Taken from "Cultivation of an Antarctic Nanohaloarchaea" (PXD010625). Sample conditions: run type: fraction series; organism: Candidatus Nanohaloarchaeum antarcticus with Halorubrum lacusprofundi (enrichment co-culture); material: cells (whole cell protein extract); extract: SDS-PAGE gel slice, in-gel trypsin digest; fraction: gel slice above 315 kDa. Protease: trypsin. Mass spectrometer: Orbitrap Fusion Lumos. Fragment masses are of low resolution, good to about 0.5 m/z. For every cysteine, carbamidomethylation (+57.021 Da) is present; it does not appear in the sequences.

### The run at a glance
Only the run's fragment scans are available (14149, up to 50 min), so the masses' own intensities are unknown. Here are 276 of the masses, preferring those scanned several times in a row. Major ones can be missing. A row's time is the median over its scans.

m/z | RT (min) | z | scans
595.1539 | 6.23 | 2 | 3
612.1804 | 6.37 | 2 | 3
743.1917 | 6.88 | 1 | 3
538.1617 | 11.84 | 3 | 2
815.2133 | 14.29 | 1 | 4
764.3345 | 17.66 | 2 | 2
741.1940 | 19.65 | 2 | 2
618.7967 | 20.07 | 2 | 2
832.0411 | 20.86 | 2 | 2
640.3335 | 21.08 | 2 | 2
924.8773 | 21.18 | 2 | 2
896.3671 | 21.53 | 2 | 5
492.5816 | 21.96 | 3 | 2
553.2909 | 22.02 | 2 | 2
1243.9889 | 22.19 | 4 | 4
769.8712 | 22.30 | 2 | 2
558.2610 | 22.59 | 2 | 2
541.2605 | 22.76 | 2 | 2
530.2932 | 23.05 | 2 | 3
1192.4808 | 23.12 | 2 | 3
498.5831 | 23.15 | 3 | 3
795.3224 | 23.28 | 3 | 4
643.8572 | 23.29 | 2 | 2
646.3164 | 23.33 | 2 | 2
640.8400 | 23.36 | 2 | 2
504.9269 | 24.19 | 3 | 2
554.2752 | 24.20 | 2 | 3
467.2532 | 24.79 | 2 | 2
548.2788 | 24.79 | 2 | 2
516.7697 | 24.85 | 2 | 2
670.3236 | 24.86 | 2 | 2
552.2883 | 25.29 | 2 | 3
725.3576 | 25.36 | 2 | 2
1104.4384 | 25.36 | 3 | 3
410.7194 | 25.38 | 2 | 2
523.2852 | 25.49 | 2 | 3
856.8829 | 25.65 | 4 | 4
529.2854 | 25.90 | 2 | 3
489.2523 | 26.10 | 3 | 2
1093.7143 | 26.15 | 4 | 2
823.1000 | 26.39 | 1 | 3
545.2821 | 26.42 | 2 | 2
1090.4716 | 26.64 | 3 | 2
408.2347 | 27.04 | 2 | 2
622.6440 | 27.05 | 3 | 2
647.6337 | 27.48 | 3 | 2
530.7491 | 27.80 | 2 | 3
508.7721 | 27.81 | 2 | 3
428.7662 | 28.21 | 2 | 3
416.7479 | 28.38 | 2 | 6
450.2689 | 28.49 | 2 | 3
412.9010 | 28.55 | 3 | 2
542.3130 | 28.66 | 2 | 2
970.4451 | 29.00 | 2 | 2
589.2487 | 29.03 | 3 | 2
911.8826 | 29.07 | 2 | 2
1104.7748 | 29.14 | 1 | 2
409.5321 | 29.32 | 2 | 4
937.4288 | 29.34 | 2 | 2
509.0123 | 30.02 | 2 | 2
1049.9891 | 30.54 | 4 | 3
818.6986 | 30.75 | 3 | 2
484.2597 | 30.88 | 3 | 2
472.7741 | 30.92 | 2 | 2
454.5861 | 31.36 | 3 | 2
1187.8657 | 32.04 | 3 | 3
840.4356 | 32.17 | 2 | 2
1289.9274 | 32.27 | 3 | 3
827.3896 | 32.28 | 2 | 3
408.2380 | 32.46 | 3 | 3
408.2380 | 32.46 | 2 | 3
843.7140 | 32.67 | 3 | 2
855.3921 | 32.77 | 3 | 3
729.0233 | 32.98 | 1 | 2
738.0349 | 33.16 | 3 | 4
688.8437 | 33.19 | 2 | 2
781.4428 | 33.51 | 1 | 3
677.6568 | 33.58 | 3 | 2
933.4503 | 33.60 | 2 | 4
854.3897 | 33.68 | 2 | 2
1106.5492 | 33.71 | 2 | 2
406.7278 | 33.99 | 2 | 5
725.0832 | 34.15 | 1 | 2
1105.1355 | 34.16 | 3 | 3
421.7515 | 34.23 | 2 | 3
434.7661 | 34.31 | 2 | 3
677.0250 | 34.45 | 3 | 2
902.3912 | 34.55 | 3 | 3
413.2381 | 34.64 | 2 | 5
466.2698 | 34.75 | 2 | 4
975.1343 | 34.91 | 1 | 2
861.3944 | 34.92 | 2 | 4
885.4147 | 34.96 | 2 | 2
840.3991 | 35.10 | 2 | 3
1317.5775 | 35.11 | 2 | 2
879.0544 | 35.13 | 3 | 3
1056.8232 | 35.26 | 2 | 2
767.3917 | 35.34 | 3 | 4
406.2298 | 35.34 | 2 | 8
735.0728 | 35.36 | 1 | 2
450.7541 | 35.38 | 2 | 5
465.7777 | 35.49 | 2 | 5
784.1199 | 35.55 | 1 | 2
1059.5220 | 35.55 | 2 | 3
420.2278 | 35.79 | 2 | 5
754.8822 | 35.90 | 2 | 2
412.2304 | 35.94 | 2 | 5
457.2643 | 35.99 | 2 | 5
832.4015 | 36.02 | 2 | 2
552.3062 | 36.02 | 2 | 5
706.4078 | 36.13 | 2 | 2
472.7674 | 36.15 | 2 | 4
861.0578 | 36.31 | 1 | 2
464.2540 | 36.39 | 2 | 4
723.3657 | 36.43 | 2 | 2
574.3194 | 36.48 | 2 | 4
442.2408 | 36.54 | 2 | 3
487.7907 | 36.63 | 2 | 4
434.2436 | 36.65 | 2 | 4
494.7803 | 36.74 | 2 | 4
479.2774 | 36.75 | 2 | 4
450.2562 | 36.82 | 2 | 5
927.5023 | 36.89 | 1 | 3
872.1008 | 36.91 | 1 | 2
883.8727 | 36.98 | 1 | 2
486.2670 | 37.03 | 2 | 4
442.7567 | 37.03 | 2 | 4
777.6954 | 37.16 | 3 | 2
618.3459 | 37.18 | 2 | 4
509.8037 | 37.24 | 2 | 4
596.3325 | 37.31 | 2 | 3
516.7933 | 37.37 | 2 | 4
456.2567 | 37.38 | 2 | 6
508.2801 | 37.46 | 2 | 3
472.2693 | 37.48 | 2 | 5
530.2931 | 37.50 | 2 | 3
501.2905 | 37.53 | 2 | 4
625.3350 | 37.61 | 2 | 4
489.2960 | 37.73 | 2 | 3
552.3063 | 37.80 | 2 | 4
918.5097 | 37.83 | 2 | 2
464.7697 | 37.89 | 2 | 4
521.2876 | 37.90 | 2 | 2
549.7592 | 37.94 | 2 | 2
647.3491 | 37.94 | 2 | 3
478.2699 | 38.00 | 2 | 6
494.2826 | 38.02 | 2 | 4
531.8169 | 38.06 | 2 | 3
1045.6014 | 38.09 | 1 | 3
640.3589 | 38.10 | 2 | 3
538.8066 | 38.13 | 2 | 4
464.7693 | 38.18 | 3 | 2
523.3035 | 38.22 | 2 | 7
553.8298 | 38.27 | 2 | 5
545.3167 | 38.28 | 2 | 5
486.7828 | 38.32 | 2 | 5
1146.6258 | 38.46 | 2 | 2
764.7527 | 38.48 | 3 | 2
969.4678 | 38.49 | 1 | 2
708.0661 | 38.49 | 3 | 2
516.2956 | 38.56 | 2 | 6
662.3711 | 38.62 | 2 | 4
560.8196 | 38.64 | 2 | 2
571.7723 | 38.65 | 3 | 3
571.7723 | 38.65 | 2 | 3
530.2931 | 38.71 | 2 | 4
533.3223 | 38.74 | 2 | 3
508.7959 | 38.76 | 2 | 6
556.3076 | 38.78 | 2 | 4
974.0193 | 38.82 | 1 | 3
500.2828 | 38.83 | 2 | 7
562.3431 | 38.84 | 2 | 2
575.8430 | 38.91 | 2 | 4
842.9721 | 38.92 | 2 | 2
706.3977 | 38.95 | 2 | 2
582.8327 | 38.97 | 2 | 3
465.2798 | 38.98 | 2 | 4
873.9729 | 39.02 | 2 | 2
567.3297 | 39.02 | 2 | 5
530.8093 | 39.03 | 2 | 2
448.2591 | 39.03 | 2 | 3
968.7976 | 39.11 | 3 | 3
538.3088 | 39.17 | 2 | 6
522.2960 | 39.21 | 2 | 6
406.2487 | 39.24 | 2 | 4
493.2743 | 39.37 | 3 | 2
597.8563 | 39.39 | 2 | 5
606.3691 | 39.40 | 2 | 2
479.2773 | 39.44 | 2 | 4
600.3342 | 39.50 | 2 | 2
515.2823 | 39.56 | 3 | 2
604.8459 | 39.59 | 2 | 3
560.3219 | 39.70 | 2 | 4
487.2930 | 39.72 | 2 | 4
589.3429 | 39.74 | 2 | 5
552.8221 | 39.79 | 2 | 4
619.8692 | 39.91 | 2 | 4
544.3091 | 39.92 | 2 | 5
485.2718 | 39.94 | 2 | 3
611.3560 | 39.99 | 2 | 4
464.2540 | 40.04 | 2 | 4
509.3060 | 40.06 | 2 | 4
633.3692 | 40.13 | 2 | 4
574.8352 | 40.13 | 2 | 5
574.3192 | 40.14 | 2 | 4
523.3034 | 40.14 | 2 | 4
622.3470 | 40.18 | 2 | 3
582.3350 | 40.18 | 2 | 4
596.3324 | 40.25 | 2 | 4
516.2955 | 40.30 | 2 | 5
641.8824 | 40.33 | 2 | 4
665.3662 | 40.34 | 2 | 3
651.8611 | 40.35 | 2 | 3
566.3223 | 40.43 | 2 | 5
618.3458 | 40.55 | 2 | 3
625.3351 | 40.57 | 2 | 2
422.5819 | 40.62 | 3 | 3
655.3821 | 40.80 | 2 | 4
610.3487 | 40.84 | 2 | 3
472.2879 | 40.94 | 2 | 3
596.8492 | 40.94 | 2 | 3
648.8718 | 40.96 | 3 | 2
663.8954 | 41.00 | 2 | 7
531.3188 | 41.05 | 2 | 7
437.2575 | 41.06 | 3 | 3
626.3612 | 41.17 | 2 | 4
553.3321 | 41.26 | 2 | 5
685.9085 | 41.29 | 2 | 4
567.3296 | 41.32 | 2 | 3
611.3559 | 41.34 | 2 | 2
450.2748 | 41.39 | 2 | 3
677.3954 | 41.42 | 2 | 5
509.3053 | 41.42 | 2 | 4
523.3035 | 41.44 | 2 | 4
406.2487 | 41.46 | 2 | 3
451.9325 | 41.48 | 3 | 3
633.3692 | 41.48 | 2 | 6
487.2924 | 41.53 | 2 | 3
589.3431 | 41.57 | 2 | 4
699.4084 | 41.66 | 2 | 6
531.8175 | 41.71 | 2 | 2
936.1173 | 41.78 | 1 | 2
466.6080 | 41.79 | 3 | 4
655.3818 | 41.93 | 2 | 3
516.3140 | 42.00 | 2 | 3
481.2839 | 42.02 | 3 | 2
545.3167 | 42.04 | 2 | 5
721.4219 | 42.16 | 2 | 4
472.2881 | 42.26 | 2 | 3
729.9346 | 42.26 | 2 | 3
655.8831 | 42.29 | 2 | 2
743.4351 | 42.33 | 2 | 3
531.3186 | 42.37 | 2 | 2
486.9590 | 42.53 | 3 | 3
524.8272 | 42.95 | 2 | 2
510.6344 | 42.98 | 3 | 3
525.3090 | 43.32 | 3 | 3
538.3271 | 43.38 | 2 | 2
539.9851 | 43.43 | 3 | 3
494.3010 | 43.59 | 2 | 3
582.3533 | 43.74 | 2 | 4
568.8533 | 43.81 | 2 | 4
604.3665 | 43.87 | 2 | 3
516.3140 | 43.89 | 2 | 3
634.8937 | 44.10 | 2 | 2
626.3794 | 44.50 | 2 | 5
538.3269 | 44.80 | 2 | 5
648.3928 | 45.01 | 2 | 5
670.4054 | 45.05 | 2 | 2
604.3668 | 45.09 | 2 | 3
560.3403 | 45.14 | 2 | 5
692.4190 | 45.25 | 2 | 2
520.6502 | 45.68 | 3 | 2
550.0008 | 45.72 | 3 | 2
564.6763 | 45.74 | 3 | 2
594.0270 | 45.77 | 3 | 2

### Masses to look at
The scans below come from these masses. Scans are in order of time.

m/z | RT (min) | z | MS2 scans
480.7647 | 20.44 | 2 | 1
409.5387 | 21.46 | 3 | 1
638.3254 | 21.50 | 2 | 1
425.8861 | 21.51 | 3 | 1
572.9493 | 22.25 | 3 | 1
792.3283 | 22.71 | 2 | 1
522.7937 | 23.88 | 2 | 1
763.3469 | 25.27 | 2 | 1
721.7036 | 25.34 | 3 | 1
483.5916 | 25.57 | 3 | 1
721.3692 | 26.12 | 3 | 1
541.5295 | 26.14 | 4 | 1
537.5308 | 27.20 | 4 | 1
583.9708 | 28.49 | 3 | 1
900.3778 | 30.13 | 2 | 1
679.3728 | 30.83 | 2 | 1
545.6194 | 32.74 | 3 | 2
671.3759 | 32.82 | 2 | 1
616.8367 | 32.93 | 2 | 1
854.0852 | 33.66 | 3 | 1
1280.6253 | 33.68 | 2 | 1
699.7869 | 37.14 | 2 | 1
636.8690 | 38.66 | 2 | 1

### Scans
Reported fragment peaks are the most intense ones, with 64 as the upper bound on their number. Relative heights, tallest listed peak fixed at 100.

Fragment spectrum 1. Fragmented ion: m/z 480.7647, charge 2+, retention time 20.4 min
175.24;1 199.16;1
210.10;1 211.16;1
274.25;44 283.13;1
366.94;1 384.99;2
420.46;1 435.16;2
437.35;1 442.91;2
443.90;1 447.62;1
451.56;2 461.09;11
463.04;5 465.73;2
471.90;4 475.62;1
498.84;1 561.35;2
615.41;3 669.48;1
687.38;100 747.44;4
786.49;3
Best hit: GRSVTADVR, probability 0.98
Interpreted peaks: 274.25 -> y2 | 561.35 -> y5 | 747.44 -> y7 | 687.38 -> b7 | 786.49 -> b8 | 471.90 -> p-18^2

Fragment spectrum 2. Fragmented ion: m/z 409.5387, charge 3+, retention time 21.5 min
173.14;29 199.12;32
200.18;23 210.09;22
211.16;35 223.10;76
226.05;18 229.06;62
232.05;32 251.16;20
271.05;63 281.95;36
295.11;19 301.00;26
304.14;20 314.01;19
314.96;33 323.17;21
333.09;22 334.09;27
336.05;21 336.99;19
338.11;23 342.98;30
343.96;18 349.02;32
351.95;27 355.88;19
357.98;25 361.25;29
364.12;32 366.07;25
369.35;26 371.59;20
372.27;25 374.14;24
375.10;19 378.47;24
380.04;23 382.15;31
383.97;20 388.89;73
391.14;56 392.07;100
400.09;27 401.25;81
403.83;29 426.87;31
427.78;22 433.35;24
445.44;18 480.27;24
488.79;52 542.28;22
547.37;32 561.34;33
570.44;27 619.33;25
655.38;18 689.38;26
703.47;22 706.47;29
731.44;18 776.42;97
Best hit: SYSISQKEER, probability 0.99
Interpreted peaks: 304.14 -> y2 | 433.35 -> y3 | 561.34 -> y4 | 689.38 -> y5 | 776.42 -> y6 | 388.89 -> y6^2 | 445.44 -> y7^2 | 488.79 -> y8^2 | 570.44 -> y9^2 | 251.16 -> b2 | 338.11 -> b3 | 223.10 -> a2 | 403.83 -> p-18^3

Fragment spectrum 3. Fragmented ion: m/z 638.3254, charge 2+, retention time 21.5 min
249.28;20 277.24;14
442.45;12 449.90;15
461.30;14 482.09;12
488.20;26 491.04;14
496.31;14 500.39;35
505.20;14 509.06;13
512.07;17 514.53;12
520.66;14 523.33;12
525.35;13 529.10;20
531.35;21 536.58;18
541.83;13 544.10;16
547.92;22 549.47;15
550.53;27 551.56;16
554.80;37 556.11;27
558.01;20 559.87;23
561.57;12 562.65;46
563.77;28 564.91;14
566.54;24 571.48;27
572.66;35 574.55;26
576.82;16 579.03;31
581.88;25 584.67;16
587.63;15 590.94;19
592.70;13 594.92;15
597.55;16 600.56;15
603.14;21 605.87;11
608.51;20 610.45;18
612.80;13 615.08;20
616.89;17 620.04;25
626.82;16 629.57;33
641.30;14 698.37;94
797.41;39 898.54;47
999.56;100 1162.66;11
Best hit: IYTTVGSQHNR, probability 0.99
Interpreted peaks: 641.30 -> y5 | 698.37 -> y6 | 797.41 -> y7 | 898.54 -> y8 | 449.90 -> y8^2 | 999.56 -> y9 | 500.39 -> y9^2 | 1162.66 -> y10 | 581.88 -> y10^2 | 277.24 -> b2 | 461.30 -> b4-18 | 249.28 -> a2 | 629.57 -> p-18^2

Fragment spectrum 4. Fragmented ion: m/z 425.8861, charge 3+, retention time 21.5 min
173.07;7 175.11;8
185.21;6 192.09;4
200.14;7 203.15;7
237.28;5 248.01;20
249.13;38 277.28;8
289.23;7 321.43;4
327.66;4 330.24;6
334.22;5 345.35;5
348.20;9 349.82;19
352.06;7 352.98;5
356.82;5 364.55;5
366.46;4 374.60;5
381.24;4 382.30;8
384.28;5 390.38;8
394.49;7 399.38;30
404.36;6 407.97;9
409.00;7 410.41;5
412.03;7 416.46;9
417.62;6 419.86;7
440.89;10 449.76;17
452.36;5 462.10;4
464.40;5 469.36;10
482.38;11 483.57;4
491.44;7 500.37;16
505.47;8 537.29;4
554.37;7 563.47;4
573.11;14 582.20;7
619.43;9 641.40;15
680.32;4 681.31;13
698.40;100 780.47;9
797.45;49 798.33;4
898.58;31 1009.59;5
The same neutral mass as scan 3, at another charge and at about the same time. Shared peaks include that scan's b2, y5, y6, y7, y8, y8^2 and y9^2.
Best hit: IYTTVGSQHNR, probability 0.99
Interpreted peaks: 175.11 -> y1 | 289.23 -> y2 | 554.37 -> y4 | 641.40 -> y5 | 321.43 -> y5^2 | 698.40 -> y6 | 349.82 -> y6^2 | 797.45 -> y7 | 399.38 -> y7^2 | 898.58 -> y8 | 449.76 -> y8^2 | 500.37 -> y9^2 | 277.28 -> b2 | 537.29 -> y4-17 | 780.47 -> y7-17 | 390.38 -> y7-18^2 | 440.89 -> y8-18^2 | 249.13 -> a2 | 798.33 -> y7 13C

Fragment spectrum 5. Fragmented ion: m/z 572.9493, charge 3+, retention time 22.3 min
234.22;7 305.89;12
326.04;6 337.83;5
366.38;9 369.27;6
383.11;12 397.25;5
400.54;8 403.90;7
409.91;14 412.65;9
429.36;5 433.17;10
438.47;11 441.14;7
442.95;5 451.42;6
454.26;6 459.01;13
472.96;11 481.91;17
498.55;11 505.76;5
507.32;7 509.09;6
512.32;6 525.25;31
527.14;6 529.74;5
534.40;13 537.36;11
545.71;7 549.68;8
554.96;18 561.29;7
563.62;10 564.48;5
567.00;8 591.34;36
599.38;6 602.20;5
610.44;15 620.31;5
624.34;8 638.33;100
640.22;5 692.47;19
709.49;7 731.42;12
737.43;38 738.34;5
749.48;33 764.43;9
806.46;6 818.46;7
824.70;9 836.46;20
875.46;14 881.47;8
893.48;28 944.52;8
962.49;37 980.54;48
Best hit: MGHAGAIVSGSGTGTAQSK, probability 0.99
Interpreted peaks: 234.22 -> y2 | 433.17 -> y4 | 534.40 -> y5 | 591.34 -> y6 | 692.47 -> y7 | 749.48 -> y8 | 836.46 -> y9 | 893.48 -> y10 | 980.54 -> y11 | 326.04 -> b3 | 397.25 -> b4 | 454.26 -> b5 | 525.25 -> b6 | 638.33 -> b7 | 737.43 -> b8 | 412.65 -> b9^2 | 881.47 -> b10 | 731.42 -> y8-18 | 818.46 -> y9-18 | 409.91 -> y9-18^2 | 875.46 -> y10-18 | 438.47 -> y10-18^2 | 481.91 -> y11-18^2 | 507.32 -> b6-18 | 620.31 -> b7-18 | 806.46 -> b9-18 | 554.96 -> b13-18^2 | 738.34 -> b8 13C

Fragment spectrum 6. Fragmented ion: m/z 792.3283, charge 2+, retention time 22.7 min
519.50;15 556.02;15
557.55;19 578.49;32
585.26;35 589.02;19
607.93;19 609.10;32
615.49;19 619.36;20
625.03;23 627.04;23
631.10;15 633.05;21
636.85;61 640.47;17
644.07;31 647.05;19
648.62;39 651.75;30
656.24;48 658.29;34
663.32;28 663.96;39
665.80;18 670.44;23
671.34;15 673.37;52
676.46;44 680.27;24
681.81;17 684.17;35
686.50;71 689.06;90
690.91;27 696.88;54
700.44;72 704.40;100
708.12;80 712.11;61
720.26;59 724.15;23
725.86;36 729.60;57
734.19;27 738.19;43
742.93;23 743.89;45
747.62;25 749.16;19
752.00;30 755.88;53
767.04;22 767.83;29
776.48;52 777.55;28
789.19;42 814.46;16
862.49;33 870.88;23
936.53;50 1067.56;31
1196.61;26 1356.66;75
Best hit: VQCEMCGAETSSPK, probability 0.90
Interpreted peaks: 519.50 -> y5 | 776.48 -> y8 | 936.53 -> y9 | 1067.56 -> y10 | 1196.61 -> y11 | 1356.66 -> y12 | 742.93 -> y13^2 | 777.55 -> y8 13C

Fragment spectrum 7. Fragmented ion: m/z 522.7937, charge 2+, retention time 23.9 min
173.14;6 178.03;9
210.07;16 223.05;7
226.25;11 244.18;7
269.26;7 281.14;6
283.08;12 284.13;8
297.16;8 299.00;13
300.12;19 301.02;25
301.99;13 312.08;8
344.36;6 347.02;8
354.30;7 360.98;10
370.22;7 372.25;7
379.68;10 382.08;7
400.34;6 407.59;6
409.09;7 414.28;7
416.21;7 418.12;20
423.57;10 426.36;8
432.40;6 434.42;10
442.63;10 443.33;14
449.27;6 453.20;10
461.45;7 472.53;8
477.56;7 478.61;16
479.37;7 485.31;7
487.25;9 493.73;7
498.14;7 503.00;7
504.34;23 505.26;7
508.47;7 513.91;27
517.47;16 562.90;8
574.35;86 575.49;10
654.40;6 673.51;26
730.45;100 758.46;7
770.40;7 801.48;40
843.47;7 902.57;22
Best hit: AATAGVGGSVVR, probability 0.99
Interpreted peaks: 517.47 -> y5 | 574.35 -> y6 | 673.51 -> y7 | 730.45 -> y8 | 801.48 -> y9 | 902.57 -> y10 | 487.25 -> y11^2 | 244.18 -> b3 | 372.25 -> b5 | 226.25 -> b3-18 | 297.16 -> b4-18 | 354.30 -> b5-18 | 453.20 -> b6-18 | 654.40 -> b9-18 | 443.33 -> y4-17 or a6 | 513.91 -> p-18^2 | 575.49 -> y6 13C

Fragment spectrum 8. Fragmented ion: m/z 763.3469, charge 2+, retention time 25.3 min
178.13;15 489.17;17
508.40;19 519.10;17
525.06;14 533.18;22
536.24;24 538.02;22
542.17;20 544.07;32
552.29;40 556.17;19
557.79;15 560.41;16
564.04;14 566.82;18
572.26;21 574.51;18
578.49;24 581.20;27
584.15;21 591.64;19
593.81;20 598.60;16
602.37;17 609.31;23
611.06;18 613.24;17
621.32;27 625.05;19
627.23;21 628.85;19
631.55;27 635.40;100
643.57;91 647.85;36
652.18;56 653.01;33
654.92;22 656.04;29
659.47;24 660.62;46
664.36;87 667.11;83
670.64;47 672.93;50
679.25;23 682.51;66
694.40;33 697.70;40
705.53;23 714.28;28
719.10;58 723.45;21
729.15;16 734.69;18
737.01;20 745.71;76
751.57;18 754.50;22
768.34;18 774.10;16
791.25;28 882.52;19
Best hit: none found

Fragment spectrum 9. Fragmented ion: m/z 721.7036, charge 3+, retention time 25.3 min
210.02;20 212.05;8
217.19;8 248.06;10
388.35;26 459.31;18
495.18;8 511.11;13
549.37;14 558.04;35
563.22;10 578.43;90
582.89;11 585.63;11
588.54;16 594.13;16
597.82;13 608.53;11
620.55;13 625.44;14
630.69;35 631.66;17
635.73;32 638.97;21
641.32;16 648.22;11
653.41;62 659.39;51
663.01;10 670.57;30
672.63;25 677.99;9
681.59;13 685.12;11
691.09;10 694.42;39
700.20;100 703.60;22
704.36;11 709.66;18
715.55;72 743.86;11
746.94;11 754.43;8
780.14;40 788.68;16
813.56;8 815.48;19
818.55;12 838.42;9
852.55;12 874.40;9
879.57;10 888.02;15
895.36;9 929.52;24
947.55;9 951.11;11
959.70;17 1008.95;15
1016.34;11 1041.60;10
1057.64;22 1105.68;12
Best hit: MLEGREVNKGTEM[Oxidation]IVAPGSK via the M+1 peak, probability 0.99
Interpreted peaks: 388.35 -> y4 | 459.31 -> y5 | 818.55 -> y8 | 947.55 -> y9 | 1105.68 -> y11 | 788.68 -> y15^2 | 578.43 -> y16^3 | 895.36 -> y17^2 | 959.70 -> y18^2 | 1016.34 -> y19^2 | 815.48 -> b7 | 929.52 -> b8 | 1057.64 -> b9 | 558.04 -> b10^2 | 852.55 -> b15^2 | 888.02 -> b16^2 | 653.41 -> y7-18 | 217.19 -> a2 or y2-17 | 608.53 -> b11^2 or y12-18^2 | 715.55 -> p-18^3

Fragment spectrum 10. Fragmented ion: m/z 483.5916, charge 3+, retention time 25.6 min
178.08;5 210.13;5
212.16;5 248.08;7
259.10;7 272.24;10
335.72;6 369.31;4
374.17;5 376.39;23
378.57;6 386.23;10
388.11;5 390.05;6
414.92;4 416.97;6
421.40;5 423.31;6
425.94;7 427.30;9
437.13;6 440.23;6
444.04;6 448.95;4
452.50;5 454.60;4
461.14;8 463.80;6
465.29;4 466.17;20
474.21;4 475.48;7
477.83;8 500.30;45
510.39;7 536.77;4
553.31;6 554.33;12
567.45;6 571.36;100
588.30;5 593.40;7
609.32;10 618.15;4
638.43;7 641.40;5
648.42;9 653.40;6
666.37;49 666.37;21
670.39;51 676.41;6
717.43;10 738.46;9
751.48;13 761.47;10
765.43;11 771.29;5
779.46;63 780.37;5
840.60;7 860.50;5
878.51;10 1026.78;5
Best hit: LDGHSVGIVANNPR, probability 0.99
Interpreted peaks: 272.24 -> y2 | 386.23 -> y3 | 500.30 -> y4 | 571.36 -> y5 | 670.39 -> y6 | 335.72 -> y6^2 | 840.60 -> y8 | 423.31 -> b4 | 510.39 -> b5 | 609.32 -> b6 | 666.37 -> b7 | 779.46 -> b8 | 878.51 -> b9 | 475.48 -> b10^2 | 553.31 -> y5-18 | 554.33 -> y5-17 | 653.40 -> y6-17 | 648.42 -> b7-18 | 761.47 -> b8-18 | 860.50 -> b9-18 | 751.48 -> a8 | 780.37 -> b8 13C

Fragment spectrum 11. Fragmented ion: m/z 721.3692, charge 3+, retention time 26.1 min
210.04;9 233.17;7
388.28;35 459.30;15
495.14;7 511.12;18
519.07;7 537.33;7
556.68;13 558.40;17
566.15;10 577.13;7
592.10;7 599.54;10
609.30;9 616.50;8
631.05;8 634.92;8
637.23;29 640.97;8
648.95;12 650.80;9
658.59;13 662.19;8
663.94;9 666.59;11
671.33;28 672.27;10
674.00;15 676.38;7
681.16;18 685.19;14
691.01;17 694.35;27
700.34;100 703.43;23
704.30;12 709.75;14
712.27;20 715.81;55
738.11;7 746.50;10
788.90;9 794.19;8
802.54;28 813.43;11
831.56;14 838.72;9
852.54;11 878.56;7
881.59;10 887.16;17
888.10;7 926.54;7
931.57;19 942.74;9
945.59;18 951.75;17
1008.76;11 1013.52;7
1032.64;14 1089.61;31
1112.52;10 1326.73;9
Best hit: M[Oxidation]LEGREVNKGTEMIVAPGSK, probability 0.99
Interpreted peaks: 388.28 -> y4 | 459.30 -> y5 | 558.40 -> y6 | 802.54 -> y8 | 931.57 -> y9 | 1032.64 -> y10 | 1089.61 -> y11 | 609.30 -> y12^2 | 666.59 -> y13^2 | 887.16 -> y17^2 | 951.75 -> y18^2 | 634.92 -> y18^3 | 831.56 -> b7 | 945.59 -> b8 | 537.33 -> b9^2 | 566.15 -> b10^2 | 616.50 -> b11^2 | 681.16 -> b12^2 | 746.50 -> b13^2 | 852.54 -> b15^2 | 1008.76 -> b19^2 | 942.74 -> y18-18^2 | 813.43 -> b7-18 | 794.19 -> b14-18^2 | 233.17 -> a2

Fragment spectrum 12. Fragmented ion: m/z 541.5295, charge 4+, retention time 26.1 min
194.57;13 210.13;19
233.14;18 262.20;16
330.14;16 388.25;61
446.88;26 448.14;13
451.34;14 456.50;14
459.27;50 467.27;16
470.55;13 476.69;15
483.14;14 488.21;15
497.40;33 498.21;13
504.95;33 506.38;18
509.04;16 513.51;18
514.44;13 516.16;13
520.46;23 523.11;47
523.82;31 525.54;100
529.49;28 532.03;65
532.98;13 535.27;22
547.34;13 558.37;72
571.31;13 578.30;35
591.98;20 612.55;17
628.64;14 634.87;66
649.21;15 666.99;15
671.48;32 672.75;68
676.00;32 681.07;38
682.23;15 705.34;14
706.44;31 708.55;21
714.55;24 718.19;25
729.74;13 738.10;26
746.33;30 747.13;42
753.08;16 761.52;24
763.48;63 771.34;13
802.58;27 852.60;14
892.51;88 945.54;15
Best hit: M[Oxidation]LEGREVNKGTEMIVAPGSK via the M+1 peak, probability 0.55; else MLEGREVNKGTEM[Oxidation]IVAPGSK via the M+1 peak, probability 0.40
Too few site-determining ions to place the modification firmly.
Interpreted peaks, taking the likeliest candidate: 388.25 -> y4 | 459.27 -> y5 | 558.37 -> y6 | 671.48 -> y7 | 802.58 -> y8 | 634.87 -> y18^3 | 945.54 -> b8 | 681.07 -> b12^2 | 746.33 -> b13^2 | 852.60 -> b15^2 | 233.14 -> a2 | 672.75 -> b19^3 or y19^3

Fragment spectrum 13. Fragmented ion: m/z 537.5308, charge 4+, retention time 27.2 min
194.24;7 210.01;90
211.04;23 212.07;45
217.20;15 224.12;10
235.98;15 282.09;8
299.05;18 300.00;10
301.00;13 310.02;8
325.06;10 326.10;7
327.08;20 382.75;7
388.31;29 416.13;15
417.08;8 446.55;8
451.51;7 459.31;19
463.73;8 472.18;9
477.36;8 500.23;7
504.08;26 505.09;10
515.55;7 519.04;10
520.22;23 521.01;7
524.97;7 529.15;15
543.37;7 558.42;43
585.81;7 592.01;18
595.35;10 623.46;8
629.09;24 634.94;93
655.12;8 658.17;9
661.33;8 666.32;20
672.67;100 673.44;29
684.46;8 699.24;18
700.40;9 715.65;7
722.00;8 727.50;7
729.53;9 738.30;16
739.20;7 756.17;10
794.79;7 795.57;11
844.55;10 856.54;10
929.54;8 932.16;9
Best hit: MLEGREVNKGTEMIVAPGSK via the M+1 peak, probability 0.99
Interpreted peaks: 388.31 -> y4 | 459.31 -> y5 | 558.42 -> y6 | 666.32 -> y13^2 | 592.01 -> y17^3 | 634.94 -> y18^3 | 929.54 -> b8 | 738.30 -> b13^2 | 844.55 -> b15^2 | 729.53 -> b13-18^2 | 217.20 -> a2 or y2-17 | 672.67 -> y19^3 or b12^2

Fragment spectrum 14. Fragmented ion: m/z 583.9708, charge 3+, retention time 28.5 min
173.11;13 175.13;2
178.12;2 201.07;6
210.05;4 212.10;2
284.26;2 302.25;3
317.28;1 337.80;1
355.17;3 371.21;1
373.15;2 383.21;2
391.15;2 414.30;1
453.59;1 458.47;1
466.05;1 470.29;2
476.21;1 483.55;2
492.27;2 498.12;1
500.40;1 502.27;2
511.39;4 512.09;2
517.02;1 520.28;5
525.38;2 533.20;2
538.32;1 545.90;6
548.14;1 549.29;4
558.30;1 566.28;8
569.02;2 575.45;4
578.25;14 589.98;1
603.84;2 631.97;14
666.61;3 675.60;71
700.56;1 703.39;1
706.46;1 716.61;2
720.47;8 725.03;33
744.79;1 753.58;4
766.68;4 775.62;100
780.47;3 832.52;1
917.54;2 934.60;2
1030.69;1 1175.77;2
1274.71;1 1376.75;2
Best hit: SLTVSGDRTISIETDR, probability 0.99
Interpreted peaks: 520.28 -> y4 | 720.47 -> y6 | 545.90 -> y9^2 | 631.97 -> y11^2 | 675.60 -> y12^2 | 725.03 -> y13^2 | 775.62 -> y14^2 | 302.25 -> b3 | 917.54 -> b9 | 666.61 -> y12-18^2 | 766.68 -> y14-18^2 | 284.26 -> b3-18 | 383.21 -> b4-18 | 173.11 -> a2 | 578.25 -> p-18^3

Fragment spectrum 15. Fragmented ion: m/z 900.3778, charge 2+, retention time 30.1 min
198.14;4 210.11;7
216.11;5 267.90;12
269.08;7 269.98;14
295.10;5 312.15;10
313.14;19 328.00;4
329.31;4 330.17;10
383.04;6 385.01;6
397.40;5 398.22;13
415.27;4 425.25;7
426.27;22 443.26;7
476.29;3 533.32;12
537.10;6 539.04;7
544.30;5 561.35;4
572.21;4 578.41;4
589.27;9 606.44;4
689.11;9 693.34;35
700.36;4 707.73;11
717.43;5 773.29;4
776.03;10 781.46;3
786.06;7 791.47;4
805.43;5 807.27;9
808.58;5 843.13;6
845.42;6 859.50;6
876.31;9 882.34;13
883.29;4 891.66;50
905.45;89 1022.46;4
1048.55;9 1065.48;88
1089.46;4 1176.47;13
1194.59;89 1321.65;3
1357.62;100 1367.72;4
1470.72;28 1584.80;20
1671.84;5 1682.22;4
Best hit: QSNLYECPDCGFRGP, probability 0.99
Interpreted peaks: 329.31 -> y3 | 476.29 -> y4 | 533.32 -> y5 | 693.34 -> y6 | 905.45 -> y8 | 1065.48 -> y9 | 1194.59 -> y10 | 1357.62 -> y11 | 1470.72 -> y12 | 1584.80 -> y13 | 1671.84 -> y14 | 216.11 -> b2 | 330.17 -> b3 | 443.26 -> b4 | 606.44 -> b5 | 791.47 -> y7-17 | 1176.47 -> y10-18 | 198.14 -> b2-18 | 312.15 -> b3-18 | 313.14 -> b3-17 | 425.25 -> b4-18 | 426.27 -> b4-17 | 589.27 -> b5-17 | 717.43 -> b6-18 | 1089.46 -> b9-18 | 415.27 -> a4 | 578.41 -> a5 | 891.66 -> p-18^2

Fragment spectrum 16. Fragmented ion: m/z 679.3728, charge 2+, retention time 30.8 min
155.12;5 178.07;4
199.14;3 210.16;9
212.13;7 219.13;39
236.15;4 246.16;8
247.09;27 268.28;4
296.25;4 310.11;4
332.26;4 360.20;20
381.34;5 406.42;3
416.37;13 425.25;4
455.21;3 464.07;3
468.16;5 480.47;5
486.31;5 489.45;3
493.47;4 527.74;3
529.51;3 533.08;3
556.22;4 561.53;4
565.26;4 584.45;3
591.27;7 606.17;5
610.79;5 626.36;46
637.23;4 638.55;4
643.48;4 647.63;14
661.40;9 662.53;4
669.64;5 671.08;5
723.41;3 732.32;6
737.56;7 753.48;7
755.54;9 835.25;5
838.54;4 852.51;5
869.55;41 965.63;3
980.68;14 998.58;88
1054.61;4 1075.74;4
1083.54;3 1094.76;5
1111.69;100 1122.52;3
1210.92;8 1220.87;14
Best hit: M[Oxidation]VIENEPIGIVK, probability 0.99
Interpreted peaks: 246.16 -> y2 | 416.37 -> y4 | 529.51 -> y5 | 626.36 -> y6 | 755.54 -> y7 | 869.55 -> y8 | 998.58 -> y9 | 1111.69 -> y10 | 247.09 -> b2 | 360.20 -> b3 | 732.32 -> b6 | 737.56 -> y7-18 | 852.51 -> y8-17 | 980.68 -> y9-18 | 219.13 -> a2 | 332.26 -> a3

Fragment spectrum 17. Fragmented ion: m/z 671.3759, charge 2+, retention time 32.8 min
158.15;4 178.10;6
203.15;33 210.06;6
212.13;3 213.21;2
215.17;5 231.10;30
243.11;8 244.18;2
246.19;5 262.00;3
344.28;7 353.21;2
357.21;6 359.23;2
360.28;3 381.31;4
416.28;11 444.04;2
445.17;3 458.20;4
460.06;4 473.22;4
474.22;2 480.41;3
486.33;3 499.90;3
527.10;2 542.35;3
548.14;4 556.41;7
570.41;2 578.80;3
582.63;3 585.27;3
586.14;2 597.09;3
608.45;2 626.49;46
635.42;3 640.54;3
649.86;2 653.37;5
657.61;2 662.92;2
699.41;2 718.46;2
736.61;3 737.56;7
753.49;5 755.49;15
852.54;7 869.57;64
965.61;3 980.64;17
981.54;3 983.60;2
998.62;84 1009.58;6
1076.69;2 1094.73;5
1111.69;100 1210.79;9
Relative to scan 16, the neutral mass is about 15.99 Da lighter. Recurring here: scan 16's y2, y4, y6, y7, y8, y9 and y10. Shifted by that mass: scan 16's b2 to 231.10, b3 to 344.28.
Best hit: MVIENEPIGIVK, probability 0.99
Interpreted peaks: 246.19 -> y2 | 359.23 -> y3 | 416.28 -> y4 | 626.49 -> y6 | 755.49 -> y7 | 869.57 -> y8 | 998.62 -> y9 | 499.90 -> y9^2 | 1111.69 -> y10 | 556.41 -> y10^2 | 1210.79 -> y11 | 231.10 -> b2 | 344.28 -> b3 | 473.22 -> b4 | 983.60 -> b9 | 608.45 -> y6-18 | 737.56 -> y7-18 | 852.54 -> y8-17 | 980.64 -> y9-18 | 1094.73 -> y10-17 | 570.41 -> b5-17 | 699.41 -> b6-17 | 965.61 -> b9-18 | 203.15 -> a2

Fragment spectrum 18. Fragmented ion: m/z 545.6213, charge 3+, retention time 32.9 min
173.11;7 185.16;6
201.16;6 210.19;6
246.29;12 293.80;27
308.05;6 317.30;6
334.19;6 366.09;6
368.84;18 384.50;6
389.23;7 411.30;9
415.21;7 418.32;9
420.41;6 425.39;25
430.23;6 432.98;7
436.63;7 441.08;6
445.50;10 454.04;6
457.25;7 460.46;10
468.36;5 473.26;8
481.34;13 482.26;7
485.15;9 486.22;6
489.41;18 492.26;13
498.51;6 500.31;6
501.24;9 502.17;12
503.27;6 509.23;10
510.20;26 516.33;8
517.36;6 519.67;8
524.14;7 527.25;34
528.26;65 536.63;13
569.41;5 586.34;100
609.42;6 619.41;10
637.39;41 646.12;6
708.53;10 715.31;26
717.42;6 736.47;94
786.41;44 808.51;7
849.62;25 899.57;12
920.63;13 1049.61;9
Best hit: HLDLSAVIAEPAGDAR, probability 0.99
Interpreted peaks: 246.29 -> y2 | 418.32 -> y4 | 489.41 -> y5 | 586.34 -> y6 | 293.80 -> y6^2 | 715.31 -> y7 | 786.41 -> y8 | 899.57 -> y9 | 637.39 -> b6 | 736.47 -> b7 | 368.84 -> b7^2 | 849.62 -> b8 | 425.39 -> b8^2 | 920.63 -> b9 | 1049.61 -> b10 | 619.41 -> b6-18 | 516.33 -> b10-18^2 | 708.53 -> a7

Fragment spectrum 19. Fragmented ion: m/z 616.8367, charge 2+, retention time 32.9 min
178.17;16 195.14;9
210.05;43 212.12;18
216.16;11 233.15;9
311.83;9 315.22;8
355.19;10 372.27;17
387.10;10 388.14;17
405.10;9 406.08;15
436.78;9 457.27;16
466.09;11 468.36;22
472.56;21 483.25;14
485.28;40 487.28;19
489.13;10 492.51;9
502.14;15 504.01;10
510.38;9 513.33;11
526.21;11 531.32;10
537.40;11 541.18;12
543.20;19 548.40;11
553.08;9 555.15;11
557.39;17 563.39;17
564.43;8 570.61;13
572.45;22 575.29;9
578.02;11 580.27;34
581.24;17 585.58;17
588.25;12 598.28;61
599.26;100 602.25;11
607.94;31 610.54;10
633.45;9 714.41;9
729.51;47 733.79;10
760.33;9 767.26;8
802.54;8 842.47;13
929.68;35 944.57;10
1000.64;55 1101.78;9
Best hit: MTASLEIVAAAR, probability 0.99
Interpreted peaks: 388.14 -> y4 | 487.28 -> y5 | 729.51 -> y7 | 842.47 -> y8 | 929.68 -> y9 | 1000.64 -> y10 | 1101.78 -> y11 | 233.15 -> b2 | 633.45 -> b6 | 607.94 -> p-18^2

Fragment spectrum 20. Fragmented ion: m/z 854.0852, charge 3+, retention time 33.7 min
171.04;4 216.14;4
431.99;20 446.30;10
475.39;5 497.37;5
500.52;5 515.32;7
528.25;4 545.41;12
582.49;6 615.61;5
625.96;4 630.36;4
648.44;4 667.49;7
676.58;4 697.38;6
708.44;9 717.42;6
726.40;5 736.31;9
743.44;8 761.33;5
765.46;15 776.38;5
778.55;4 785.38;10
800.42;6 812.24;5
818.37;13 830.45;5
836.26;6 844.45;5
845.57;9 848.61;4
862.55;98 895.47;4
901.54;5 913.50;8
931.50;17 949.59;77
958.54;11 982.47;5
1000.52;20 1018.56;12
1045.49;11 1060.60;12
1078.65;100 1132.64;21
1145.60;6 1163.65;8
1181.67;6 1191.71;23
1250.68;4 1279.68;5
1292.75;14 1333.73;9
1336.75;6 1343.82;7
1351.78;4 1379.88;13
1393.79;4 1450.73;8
Best hit: AVSQESDTLSYSTIESPGYVGTIR, probability 0.99
Interpreted peaks: 446.30 -> y4 | 545.41 -> y5 | 708.44 -> y6 | 765.46 -> y7 | 862.55 -> y8 | 431.99 -> y8^2 | 949.59 -> y9 | 475.39 -> y9^2 | 1078.65 -> y10 | 1191.71 -> y11 | 1292.75 -> y12 | 1379.88 -> y13 | 171.04 -> b2 | 515.32 -> b5 | 717.42 -> b7 | 818.37 -> b8 | 931.50 -> b9 | 1018.56 -> b10 | 1181.67 -> b11 | 844.45 -> y8-18 | 845.57 -> y8-17 | 1060.60 -> y10-18 | 497.37 -> b5-18 | 800.42 -> b8-18 | 1000.52 -> b10-18 | 1163.65 -> b11-18 | 1250.68 -> b12-18 | 625.96 -> b12-18^2 | 913.50 -> b9-18 or y17-18^2

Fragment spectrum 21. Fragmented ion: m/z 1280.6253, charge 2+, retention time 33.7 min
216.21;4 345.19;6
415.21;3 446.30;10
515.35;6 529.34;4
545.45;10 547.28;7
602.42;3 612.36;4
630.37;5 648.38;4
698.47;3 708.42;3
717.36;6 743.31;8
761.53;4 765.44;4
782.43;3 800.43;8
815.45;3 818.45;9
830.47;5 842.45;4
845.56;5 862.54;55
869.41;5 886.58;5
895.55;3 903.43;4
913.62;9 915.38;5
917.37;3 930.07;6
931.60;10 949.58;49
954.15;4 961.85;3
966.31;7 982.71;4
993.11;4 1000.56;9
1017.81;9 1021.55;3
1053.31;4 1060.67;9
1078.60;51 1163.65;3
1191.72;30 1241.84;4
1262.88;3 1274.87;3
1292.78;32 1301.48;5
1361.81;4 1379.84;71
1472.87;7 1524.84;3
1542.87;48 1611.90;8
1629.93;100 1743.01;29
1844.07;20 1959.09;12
Same neutral mass as scan 20, in a different charge state and at about the same time. Shared peaks include that scan's y6, y7, y8, y9, y10, y11, y12 and y13.
Best hit: AVSQESDTLSYSTIESPGYVGTIR, probability 0.99
Interpreted peaks: 446.30 -> y4 | 545.45 -> y5 | 708.42 -> y6 | 765.44 -> y7 | 862.54 -> y8 | 949.58 -> y9 | 1078.60 -> y10 | 1191.72 -> y11 | 1292.78 -> y12 | 1379.84 -> y13 | 1542.87 -> y14 | 1629.93 -> y15 | 815.45 -> y15^2 | 1743.01 -> y16 | 1844.07 -> y17 | 1959.09 -> y18 | 515.35 -> b5 | 602.42 -> b6 | 717.36 -> b7 | 818.45 -> b8 | 845.56 -> y8-17 | 1060.67 -> y10-18 | 1274.87 -> y12-18 | 1361.81 -> y13-18 | 1524.84 -> y14-18 | 800.43 -> b8-18 | 1000.56 -> b10-18 | 1163.65 -> b11-18 | 913.62 -> b9-18 or y17-18^2 | 931.60 -> b9 or y9-18 | 1611.90 -> b15 or y15-18

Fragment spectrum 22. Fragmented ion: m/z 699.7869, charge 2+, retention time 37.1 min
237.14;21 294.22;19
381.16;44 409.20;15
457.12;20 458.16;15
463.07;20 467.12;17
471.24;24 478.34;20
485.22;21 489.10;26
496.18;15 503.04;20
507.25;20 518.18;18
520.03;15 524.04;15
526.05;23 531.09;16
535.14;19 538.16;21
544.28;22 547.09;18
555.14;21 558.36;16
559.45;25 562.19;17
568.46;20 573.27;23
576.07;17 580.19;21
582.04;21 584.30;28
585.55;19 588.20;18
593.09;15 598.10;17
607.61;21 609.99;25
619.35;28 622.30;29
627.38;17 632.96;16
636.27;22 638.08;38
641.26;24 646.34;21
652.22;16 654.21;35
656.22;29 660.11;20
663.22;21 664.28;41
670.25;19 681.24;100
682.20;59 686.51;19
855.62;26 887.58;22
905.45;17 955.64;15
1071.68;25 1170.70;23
Best hit: not identified

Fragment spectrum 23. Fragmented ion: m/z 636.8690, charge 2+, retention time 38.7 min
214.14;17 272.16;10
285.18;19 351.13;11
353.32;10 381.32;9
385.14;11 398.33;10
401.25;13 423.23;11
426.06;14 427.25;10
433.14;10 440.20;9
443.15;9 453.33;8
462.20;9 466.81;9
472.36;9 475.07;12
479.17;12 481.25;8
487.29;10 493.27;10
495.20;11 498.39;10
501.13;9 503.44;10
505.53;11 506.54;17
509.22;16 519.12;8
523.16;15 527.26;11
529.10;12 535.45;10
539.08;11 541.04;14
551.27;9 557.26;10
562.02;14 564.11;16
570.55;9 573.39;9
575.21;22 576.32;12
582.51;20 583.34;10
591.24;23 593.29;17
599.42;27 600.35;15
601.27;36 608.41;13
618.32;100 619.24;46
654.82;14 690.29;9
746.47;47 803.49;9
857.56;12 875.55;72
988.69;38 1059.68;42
Best hit: VNALEFTLLPR, probability 0.99
Interpreted peaks: 272.16 -> y2 | 385.14 -> y3 | 498.39 -> y4 | 599.42 -> y5 | 746.47 -> y6 | 875.55 -> y7 | 988.69 -> y8 | 1059.68 -> y9 | 214.14 -> b2 | 285.18 -> b3 | 398.33 -> b4 | 527.26 -> b5 | 857.56 -> y7-18 | 381.32 -> b4-17 | 509.22 -> b5-18

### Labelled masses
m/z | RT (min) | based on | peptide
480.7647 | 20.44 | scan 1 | GRSVTADVR
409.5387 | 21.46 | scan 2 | SYSISQKEER
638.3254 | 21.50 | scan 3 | IYTTVGSQHNR
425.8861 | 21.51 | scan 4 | IYTTVGSQHNR
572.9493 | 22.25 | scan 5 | MGHAGAIVSGSGTGTAQSK
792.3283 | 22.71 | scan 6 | VQCEMCGAETSSPK
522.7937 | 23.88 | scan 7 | AATAGVGGSVVR
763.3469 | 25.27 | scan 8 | unknown
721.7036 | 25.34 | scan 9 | MLEGREVNKGTEM[Oxidation]IVAPGSK via the M+1 peak
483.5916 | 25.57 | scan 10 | LDGHSVGIVANNPR
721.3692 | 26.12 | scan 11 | M[Oxidation]LEGREVNKGTEMIVAPGSK
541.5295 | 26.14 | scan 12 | M[Oxidation]LEGREVNKGTEMIVAPGSK via the M+1 peak (site uncertain)
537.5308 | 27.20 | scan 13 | MLEGREVNKGTEMIVAPGSK via the M+1 peak
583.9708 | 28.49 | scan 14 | SLTVSGDRTISIETDR
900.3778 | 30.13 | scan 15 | QSNLYECPDCGFRGP
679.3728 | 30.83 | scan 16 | M[Oxidation]VIENEPIGIVK
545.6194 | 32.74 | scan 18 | HLDLSAVIAEPAGDAR
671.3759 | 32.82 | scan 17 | MVIENEPIGIVK
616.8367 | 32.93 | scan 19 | MTASLEIVAAAR
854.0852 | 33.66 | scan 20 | AVSQESDTLSYSTIESPGYVGTIR
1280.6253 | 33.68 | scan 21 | AVSQESDTLSYSTIESPGYVGTIR
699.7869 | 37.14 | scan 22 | unknown
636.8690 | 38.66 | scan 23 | VNALEFTLLPR